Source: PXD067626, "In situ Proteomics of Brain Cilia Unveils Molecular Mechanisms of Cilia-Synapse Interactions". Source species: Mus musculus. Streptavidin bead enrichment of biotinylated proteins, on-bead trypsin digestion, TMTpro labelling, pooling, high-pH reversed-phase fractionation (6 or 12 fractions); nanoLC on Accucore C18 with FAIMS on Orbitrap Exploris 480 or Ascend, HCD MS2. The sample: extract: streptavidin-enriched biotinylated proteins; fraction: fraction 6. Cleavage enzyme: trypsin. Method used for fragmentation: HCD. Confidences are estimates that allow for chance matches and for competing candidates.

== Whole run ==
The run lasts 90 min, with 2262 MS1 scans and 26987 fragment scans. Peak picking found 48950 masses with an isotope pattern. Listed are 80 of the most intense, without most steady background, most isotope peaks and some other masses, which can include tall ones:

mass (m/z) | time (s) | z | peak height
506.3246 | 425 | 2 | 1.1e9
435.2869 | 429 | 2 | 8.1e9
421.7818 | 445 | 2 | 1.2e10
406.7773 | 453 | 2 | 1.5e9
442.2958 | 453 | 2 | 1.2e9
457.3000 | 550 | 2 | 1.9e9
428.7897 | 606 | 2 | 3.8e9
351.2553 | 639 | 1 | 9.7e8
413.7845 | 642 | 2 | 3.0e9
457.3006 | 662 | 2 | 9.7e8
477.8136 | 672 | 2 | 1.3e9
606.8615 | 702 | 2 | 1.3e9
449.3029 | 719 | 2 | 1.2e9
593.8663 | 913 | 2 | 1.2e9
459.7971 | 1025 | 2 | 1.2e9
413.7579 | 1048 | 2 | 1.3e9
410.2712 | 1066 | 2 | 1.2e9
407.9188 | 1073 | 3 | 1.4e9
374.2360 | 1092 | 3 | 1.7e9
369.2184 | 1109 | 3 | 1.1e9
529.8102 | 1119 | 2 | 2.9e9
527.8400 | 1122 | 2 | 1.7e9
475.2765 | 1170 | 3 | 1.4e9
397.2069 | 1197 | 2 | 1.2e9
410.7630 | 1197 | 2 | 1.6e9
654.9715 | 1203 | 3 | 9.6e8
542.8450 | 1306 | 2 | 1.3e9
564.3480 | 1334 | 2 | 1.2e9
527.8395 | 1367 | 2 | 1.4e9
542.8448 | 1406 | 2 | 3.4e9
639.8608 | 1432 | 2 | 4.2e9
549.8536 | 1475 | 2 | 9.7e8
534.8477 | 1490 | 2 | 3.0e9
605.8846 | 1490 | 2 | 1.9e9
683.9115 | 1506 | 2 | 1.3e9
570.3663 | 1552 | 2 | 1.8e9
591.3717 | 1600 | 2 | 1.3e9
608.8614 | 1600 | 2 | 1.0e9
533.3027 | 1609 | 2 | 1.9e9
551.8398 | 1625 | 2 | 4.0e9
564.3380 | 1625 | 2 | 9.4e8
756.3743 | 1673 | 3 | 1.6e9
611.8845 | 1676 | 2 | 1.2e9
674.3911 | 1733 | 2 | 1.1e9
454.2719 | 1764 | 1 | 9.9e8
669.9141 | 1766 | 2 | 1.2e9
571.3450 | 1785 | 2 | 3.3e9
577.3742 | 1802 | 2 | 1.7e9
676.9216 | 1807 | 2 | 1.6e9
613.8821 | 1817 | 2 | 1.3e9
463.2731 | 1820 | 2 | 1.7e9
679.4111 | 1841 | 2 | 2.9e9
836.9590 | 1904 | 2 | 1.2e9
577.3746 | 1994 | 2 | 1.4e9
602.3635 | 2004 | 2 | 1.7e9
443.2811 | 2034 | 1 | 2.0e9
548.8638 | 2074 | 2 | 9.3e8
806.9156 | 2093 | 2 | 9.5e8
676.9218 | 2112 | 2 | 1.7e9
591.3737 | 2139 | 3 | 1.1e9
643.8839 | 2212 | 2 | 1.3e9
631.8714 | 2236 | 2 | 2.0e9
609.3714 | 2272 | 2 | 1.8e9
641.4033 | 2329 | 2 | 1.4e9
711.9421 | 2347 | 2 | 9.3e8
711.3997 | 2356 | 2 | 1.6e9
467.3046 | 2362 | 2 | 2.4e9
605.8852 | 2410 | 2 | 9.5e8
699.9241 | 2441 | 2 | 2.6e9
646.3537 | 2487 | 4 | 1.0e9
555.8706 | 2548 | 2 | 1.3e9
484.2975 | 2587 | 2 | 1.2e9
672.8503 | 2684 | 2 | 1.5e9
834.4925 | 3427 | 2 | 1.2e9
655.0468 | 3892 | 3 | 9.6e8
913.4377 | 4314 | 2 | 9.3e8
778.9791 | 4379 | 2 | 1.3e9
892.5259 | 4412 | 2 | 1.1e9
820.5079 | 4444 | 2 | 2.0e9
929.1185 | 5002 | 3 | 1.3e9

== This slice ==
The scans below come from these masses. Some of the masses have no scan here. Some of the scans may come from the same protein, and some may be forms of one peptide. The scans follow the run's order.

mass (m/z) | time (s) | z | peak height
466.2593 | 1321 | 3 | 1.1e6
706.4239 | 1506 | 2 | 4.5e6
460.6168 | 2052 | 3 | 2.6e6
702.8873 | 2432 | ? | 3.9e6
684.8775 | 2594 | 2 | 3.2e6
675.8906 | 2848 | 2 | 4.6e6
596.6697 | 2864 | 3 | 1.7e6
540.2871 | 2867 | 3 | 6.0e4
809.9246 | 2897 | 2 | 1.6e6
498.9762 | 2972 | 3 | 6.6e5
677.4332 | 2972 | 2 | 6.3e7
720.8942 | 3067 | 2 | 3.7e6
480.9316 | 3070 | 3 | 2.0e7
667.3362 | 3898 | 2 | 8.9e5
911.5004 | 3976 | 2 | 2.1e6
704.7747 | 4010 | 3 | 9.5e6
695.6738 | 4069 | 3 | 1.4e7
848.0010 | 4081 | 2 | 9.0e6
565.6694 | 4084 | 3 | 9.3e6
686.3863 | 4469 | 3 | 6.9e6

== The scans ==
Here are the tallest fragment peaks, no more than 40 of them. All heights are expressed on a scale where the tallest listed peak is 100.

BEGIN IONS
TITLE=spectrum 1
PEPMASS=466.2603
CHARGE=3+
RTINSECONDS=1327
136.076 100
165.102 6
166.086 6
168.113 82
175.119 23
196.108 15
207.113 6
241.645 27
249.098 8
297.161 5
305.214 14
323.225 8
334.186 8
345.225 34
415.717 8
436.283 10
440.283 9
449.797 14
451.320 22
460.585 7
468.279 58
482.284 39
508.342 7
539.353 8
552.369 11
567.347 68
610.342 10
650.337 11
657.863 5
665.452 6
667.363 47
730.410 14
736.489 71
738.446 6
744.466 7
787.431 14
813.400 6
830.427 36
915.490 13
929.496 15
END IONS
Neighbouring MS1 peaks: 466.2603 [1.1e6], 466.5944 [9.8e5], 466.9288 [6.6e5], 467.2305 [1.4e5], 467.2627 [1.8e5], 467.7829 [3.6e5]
Peak identities:
136.076  Y immonium
175.119  y1
241.645  y4++
297.161  y5-NH3++
305.214  cleaved tag
334.186  y6++
345.225  y3
415.717  y7++
440.283  a1
460.585  p-NH3+++
468.279  b1
482.284  y4
539.353  a2
567.347  b2
610.342  y5
650.337  y6-NH3
667.363  y6
730.410  b3
787.431  b4
813.400  y7-NH3
830.427  y7
915.490  b5
929.496  y8
Sequences that fit:
  [+304.2071]-YVYGQHGIR	high, 99%

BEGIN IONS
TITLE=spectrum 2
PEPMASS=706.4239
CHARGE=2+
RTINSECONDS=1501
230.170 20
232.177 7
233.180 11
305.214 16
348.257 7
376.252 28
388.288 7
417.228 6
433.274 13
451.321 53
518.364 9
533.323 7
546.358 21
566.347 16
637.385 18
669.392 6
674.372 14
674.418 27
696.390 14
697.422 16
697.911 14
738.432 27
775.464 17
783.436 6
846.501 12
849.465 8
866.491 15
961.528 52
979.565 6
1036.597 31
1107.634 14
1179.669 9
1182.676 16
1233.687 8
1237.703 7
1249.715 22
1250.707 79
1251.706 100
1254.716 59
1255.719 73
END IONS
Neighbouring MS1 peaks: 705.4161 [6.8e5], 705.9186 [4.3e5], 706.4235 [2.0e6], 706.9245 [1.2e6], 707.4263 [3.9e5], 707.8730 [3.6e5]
Peak identities:
305.214  cleaved tag
348.257  a1
376.252  b1
433.274  b2
451.321  y1
518.364  a3
546.358  b3
566.347  y2
637.385  y3
674.418  b4
697.422  p-H2O++
697.911  p-NH3++
738.432  y4
775.464  b5
846.501  b6
849.465  y5-NH3
866.491  y5
961.528  b7
1036.597  y7
Sequences that fit:
  [+304.2071]-AGLQTADK[+304.2071]	high, 99%

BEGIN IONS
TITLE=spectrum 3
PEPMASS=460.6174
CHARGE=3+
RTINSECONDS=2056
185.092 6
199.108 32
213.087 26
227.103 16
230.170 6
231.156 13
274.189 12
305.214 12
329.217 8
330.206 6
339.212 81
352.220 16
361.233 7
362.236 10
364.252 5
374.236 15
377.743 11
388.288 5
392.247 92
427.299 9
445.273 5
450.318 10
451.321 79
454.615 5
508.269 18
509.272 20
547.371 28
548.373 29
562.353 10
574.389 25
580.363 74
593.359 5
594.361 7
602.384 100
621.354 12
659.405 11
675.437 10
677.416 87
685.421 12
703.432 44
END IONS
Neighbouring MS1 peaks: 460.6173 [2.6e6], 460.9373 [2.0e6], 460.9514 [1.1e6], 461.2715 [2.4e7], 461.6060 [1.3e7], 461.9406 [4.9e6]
Peak identities:
199.108  int(TP)
227.103  int(PE)
305.214  cleaved tag
330.206  y3-H2O++
339.212  y3++
364.252  a1
392.247  b1
451.321  y1
454.615  p-H2O+++
562.353  y2-H2O
574.389  a3
580.363  y2
602.384  b3
659.405  y3-H2O
675.437  a4
677.416  y3
685.421  b4-H2O
703.432  b4
Sequences that fit:
  [+304.2071]-SPLTPEK[+304.2071]	fairly high, 95%

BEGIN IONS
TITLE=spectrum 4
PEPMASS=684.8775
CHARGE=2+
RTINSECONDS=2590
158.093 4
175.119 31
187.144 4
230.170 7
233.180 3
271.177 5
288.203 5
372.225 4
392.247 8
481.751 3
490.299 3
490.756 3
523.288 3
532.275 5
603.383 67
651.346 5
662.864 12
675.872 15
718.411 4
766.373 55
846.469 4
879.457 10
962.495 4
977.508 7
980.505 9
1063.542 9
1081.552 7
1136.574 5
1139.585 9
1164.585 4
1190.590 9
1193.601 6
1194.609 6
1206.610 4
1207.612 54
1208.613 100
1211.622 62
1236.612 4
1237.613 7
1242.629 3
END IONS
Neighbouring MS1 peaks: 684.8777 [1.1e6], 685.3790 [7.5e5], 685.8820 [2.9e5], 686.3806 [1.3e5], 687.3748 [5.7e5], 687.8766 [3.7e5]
Peak identities:
158.093  y1-NH3
175.119  y1
271.177  y2-NH3
288.203  y2
372.225  y3-NH3
392.247  b1
490.299  y4
523.288  b2
603.383  y5
651.346  b3
675.872  p-H2O++
718.411  y6
766.373  b4
846.469  y7
879.457  b5
962.495  b6-H2O
977.508  y8
980.505  b6
1063.542  b7-H2O
1081.552  b7
Sequences that fit:
  [+304.2071]-SMQDLTTIR	high, 99%

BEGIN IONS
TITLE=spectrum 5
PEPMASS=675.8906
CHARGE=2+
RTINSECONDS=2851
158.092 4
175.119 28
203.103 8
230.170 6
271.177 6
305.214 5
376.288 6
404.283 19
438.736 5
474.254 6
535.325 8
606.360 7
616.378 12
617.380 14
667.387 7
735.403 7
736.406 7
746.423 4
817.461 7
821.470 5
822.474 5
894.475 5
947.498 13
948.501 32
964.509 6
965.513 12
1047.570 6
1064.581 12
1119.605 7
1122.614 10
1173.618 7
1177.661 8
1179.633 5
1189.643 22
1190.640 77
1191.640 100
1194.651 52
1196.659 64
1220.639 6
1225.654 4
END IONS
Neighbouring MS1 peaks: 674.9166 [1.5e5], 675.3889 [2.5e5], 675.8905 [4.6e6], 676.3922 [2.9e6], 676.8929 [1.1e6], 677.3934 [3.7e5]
Peak identities:
158.092  y1-NH3
175.119  y1
271.177  y2-NH3
305.214  cleaved tag
376.288  a1
404.283  b1
474.254  y9++
535.325  b2
606.360  b3
616.378  y6
735.403  b4
947.498  y9
964.509  b7
Sequences that fit:
  [+304.2071]-VMAEGTAVLR	high, 99%

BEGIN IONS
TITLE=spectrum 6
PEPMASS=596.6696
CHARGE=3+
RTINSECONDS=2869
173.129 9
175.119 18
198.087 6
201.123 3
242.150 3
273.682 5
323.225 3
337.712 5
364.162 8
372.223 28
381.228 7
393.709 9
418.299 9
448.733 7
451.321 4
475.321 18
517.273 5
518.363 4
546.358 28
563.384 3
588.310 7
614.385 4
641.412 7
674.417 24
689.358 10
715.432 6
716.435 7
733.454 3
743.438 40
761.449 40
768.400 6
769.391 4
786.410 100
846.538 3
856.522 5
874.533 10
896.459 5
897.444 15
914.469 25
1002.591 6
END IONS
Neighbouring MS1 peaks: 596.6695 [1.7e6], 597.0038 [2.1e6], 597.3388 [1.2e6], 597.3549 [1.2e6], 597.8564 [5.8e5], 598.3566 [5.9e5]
Peak identities:
173.129  int(SI-CO)
175.119  y1
201.123  int(SI)
242.150  int(IQ)
393.709  y7++
418.299  b1
448.733  y8-H2O++
475.321  b2
517.273  y4
518.363  a3
546.358  b3
588.310  y5
674.417  b4
689.358  y6
733.454  a5
743.438  b5-H2O
761.449  b5
768.400  y7-H2O
769.391  y7-NH3
786.410  y7
846.538  a6
856.522  b6-H2O
874.533  b6
896.459  y8-H2O
897.444  y8-NH3
914.469  y8
1002.591  b7
Sequences that fit:
  [+304.2071]-LGAQSIQPTANLDR	high, 99%

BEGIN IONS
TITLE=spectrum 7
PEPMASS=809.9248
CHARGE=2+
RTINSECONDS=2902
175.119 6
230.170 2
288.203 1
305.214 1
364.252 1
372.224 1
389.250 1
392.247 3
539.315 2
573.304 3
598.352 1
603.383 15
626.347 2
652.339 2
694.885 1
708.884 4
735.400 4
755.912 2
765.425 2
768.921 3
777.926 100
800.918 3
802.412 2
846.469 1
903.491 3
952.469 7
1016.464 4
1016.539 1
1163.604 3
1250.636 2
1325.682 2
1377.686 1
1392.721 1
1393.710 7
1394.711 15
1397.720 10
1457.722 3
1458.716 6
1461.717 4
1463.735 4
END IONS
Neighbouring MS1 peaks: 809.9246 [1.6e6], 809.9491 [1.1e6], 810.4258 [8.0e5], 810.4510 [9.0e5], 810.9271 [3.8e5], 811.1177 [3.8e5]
Relative to scan 4, the neutral mass is about 250.09 Da heavier. Shared peaks include that scan's b1, y1, y2, y5 and y7. Shifted by that mass: that scan's b4 to 1016.464 (b6 here).
Peak identities:
175.119  y1
288.203  y2
305.214  cleaved tag
364.252  a1
372.224  y3-NH3
389.250  y3
392.247  b1
539.315  b2
598.352  a3
603.383  y5
626.347  b3
777.926  p-CH4SO++
800.918  p-H2O++
846.469  y7
952.469  b6-CH4SO
1016.464  b6
1016.539  y9-CH4SO
1163.604  y10-CH4SO
Sequences that fit:
  [+304.2071]-SFSM[+15.9949]QDLTTIR	high, 99%

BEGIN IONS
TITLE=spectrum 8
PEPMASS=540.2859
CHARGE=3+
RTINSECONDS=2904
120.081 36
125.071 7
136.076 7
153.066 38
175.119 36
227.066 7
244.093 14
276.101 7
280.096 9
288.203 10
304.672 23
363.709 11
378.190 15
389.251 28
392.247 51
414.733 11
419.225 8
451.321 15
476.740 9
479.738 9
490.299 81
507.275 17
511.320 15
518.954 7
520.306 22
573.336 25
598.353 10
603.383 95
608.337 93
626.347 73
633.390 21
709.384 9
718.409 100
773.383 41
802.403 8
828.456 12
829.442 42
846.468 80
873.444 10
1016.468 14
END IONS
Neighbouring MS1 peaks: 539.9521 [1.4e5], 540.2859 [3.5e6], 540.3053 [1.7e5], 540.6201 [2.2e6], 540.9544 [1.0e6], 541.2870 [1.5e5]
The same neutral mass as scan 7, at another charge and at about the same time. Shared peaks include scan 7's b1, b3, b6, y1, y2, y3, y5 and y7.
Peak identities:
120.081  F immonium
175.119  y1
244.093  int(QD)
276.101  int(M[+15.9949]Q)
288.203  y2
389.251  y3
392.247  b1
414.733  y7-H2O++
490.299  y4
511.320  a2
518.954  p-CH4SO+++
598.353  a3
603.383  y5
608.337  b3-H2O
626.347  b3
709.384  b4-CH4SO
718.409  y6
773.383  b4
828.456  y7-H2O
829.442  y7-NH3
846.468  y7
1016.468  b6
Sequences that fit:
  [+304.2071]-SFSM[+15.9949]QDLTTIR	high, 99%

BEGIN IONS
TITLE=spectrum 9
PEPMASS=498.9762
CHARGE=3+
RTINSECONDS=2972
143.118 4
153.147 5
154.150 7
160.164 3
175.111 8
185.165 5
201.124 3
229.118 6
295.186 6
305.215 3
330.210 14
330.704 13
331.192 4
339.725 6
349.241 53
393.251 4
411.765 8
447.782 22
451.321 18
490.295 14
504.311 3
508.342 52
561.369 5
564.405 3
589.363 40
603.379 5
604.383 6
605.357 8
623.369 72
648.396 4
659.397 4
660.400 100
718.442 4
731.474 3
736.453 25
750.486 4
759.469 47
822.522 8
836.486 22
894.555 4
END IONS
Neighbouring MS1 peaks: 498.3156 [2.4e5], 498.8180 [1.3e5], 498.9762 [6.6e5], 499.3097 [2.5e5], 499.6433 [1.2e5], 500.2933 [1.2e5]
Peak identities:
201.124  int(LD-CO)
229.118  int(LD)
305.215  cleaved tag
451.321  y1
490.295  b3
508.342  y2
561.369  a4
589.363  b4
605.357  y3-H2O
623.369  y3
660.400  b5
718.442  y4-H2O
731.474  a6
736.453  y4
759.469  b6
Sequences that fit:
  [+304.2071]-GAGVAVLDGK[+304.2071]	high, 99%

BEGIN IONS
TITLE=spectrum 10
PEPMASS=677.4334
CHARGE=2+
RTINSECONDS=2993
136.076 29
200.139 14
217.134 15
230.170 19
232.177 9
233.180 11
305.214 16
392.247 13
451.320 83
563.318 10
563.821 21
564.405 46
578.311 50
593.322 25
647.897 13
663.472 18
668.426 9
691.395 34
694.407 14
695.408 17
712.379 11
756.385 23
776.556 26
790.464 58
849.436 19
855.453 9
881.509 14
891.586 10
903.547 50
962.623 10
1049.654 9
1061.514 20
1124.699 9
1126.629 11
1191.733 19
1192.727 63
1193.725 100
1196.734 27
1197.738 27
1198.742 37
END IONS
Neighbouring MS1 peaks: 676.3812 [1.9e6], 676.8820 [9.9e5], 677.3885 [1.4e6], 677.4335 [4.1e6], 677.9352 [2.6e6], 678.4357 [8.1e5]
Peak identities:
305.214  cleaved tag
451.320  y1
564.405  y2
578.311  b3
663.472  y3
668.426  p-H2O++
691.395  b4
776.556  y4
790.464  b5
891.586  y5
903.547  b6
Sequences that fit:
  [+304.2071]-ASDIVLK[+304.2071]	low, 40%
  [+304.2071]-ASDLVLK[+304.2071]	low, 40%
  [+304.2071]-SADIVLK[+304.2071]	very low, 20%

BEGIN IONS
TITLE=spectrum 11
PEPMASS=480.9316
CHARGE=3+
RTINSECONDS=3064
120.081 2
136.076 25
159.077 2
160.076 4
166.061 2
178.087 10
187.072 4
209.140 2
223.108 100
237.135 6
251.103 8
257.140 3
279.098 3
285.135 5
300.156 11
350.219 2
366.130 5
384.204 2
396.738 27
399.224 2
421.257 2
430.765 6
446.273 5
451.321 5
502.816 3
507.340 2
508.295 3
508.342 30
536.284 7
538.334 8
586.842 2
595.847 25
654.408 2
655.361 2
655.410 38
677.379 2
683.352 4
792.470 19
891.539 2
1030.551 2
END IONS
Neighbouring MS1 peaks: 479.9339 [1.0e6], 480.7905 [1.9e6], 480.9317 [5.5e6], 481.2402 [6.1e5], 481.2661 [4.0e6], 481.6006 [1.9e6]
Peak identities:
120.081  F immonium
136.076  Y immonium
159.077  int(DA-CO)
187.072  int(DA)
209.140  int(VH-CO)
223.108  a2
237.135  int(VH)
251.103  b2
257.140  int(HF-CO)
279.098  int(YD)
285.135  int(HF)
300.156  int(DAL)
350.219  int(LVH)
366.130  b3
384.204  int(VHF)
396.738  y4++
399.224  int(DALV)
421.257  int(ALVH)
446.273  y5++
451.321  y1
502.816  y6++
508.342  y2
538.334  y7++
586.842  y8-H2O++
595.847  y8++
655.410  y3
677.379  y9++
792.470  y4
891.539  y5
Sequences that fit:
  SYDALVHFGK[+304.2071]	high, 99%

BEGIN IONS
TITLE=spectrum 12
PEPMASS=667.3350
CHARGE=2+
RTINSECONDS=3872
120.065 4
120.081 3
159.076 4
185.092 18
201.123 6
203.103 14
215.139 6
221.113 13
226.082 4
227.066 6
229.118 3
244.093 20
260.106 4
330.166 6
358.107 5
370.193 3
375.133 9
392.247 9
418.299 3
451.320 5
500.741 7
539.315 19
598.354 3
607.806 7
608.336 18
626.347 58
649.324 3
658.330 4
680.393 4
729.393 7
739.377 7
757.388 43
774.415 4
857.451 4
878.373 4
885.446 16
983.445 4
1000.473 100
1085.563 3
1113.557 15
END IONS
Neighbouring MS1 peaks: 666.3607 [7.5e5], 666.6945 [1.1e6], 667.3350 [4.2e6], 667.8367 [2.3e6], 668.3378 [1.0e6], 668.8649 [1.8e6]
Relative to scan 7, this peptide measures about 285.18 Da lighter. Shared peaks include that scan's b1, b2 and b3.
Peak identities:
120.065  y1
120.081  F immonium
201.123  int(DL-CO)
203.103  y2-H2O
215.139  int(LT)
221.113  y2
229.118  int(DL)
244.093  int(QD)
260.106  int(MQ)
330.166  int(DLT)
375.133  int(MQD)
392.247  b1
539.315  b2
598.354  a3
608.336  b3-H2O
626.347  b3
658.330  p-H2O++
729.393  a4
739.377  b4-H2O
757.388  b4
857.451  a5
885.446  b5
983.445  b6-NH3
1000.473  b6
1085.563  a7
1113.557  b7
Sequences that fit:
  [+304.2071]-SFSMQDLTT	high, 99%

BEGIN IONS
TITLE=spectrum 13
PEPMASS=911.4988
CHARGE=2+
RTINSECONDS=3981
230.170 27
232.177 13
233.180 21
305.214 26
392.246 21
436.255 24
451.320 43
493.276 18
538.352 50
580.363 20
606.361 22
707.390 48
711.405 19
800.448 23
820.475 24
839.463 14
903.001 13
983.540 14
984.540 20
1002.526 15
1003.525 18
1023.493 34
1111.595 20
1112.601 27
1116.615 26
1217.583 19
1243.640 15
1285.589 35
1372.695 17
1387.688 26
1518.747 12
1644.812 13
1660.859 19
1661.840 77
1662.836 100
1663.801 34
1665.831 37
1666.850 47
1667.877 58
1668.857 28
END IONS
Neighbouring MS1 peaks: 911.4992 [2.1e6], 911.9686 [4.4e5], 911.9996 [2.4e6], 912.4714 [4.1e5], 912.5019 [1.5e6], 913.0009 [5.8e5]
Peak identities:
305.214  cleaved tag
392.246  b1
451.320  y1
580.363  y2
707.390  b4
711.405  y3
820.475  b5
839.463  y4
983.540  b6
1002.526  y5
1003.525  y5 isotope
1111.595  b7
Sequences that fit:
  [+304.2071]-SLSDIYQMEK[+304.2071]	high, 99%

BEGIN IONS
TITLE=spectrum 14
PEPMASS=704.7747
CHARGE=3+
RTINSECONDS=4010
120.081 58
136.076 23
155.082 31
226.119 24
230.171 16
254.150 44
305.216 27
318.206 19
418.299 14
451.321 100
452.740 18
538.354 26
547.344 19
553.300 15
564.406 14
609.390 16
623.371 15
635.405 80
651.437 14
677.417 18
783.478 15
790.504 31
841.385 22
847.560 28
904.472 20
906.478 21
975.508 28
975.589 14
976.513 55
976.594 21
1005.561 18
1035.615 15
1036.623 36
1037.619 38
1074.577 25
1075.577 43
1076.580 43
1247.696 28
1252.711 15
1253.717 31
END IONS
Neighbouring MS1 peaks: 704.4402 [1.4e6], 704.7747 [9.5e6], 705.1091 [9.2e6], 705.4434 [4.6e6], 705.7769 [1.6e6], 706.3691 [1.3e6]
Peak identities: none made
Sequences that fit: no peptide assigned

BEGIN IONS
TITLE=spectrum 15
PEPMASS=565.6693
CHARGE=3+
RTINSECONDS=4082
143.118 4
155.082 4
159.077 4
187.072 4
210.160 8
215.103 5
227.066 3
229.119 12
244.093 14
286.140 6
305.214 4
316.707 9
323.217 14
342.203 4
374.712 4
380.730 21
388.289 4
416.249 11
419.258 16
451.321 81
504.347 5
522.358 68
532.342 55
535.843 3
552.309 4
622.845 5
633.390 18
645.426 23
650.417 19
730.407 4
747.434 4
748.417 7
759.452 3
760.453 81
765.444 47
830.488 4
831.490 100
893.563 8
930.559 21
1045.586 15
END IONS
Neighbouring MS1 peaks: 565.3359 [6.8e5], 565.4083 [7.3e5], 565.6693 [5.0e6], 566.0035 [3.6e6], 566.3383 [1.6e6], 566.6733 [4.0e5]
Peak identities:
159.077  int(DA-CO)
187.072  int(DA)
215.103  int(VD)
229.119  int(LD)
244.093  int(DQ)
286.140  int(DAV)
305.214  cleaved tag
342.203  int(LLD)
374.712  y4-NH3++
419.258  b1
451.321  y1
504.347  a2
522.358  y2
532.342  b2
633.390  y3-NH3
645.426  b3
650.417  y3
747.434  y4-H2O
748.417  y4-NH3
760.453  b4
765.444  y4
831.490  b5
930.559  b6
1045.586  b7
Sequences that fit:
  [+304.2071]-NLLDAVDQAK[+304.2071]	high, 99%

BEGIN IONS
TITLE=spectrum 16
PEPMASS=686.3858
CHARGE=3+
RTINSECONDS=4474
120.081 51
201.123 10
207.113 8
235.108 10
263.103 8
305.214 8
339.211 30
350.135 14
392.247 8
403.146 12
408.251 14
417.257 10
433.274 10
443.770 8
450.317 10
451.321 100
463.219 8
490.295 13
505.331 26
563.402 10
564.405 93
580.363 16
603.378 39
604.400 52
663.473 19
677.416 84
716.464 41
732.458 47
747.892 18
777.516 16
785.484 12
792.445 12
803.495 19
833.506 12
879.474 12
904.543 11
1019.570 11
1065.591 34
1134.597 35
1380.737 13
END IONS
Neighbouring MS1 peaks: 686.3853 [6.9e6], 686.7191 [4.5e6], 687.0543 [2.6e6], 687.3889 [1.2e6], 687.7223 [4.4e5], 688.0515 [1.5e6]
Peak identities:
120.081  F immonium
201.123  int(LS)
207.113  int(SF-CO)
235.108  int(SF)
263.103  int(FD)
305.214  cleaved tag
339.211  y3++
350.135  int(SFD)
433.274  b1
451.321  y1
463.219  int(LSFD)
490.295  b2
580.363  y2
603.378  b3
677.416  y3
716.464  b4
785.484  b5-H2O
792.445  y4
803.495  b5
879.474  y5
1065.591  b7
1380.737  b10
Sequences that fit:
  [+304.2071]-QGILSFDLSDPEK[+304.2071]	high, 99%

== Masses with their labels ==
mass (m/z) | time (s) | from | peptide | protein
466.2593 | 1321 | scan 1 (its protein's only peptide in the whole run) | [+304.2071]-YVYGQHGIR | Slc25a16 (rests on one peptide)
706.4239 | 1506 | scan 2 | [+304.2071]-AGLQTADK[+304.2071] | Agfg1
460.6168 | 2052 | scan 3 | [+304.2071]-SPLTPEK[+304.2071] | Ptk2b (or a close relative)
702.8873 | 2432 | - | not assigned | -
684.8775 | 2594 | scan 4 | [+304.2071]-SMQDLTTIR | Reep1
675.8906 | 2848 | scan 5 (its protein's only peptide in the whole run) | [+304.2071]-VMAEGTAVLR | Mob4 (rests on one peptide)
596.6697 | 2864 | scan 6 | [+304.2071]-LGAQSIQPTANLDR | Ptk2b
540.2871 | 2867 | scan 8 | [+304.2071]-SFSM[+15.9949]QDLTTIR | Reep1
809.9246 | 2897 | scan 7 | [+304.2071]-SFSM[+15.9949]QDLTTIR | Reep1
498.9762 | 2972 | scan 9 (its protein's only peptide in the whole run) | [+304.2071]-GAGVAVLDGK[+304.2071] | Ivns1abp (rests on one peptide)
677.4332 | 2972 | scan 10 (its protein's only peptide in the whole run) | [+304.2071]-ASDIVLK[+304.2071] (only a guess) | Fam184a, if the peptide is right (rests on one peptide)
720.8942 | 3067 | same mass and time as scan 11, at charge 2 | SYDALVHFGK[+304.2071] | Reep1
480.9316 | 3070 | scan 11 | SYDALVHFGK[+304.2071] | Reep1
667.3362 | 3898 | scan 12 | [+304.2071]-SFSMQDLTT | Reep1
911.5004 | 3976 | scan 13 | [+304.2071]-SLSDIYQMEK[+304.2071] | Ptk2b
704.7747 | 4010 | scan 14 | not assigned | -
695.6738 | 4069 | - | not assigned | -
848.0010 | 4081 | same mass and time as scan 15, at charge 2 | [+304.2071]-NLLDAVDQAK[+304.2071] | Ptk2b
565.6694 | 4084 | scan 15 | [+304.2071]-NLLDAVDQAK[+304.2071] | Ptk2b
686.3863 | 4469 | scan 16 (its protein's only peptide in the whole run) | [+304.2071]-QGILSFDLSDPEK[+304.2071] | Trappc11 (rests on one peptide)

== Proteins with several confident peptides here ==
- Scans 3, 6, 13 and 15: 4 peptides of Protein-tyrosine kinase 2-beta (Ptk2b, Q9QVP9). These scans cover residues 678-687, 839-845, 862-875 and 989-998 of its 1009 residues. 1 of the peptides could also come from a close relative.
- Scans 4, 7, 8, 11 and 12: 4 peptides of Receptor expression-enhancing protein 1 (Reep1, Q8BGH4). These scans cover residues 114-123 and 150-160 of its 201 residues.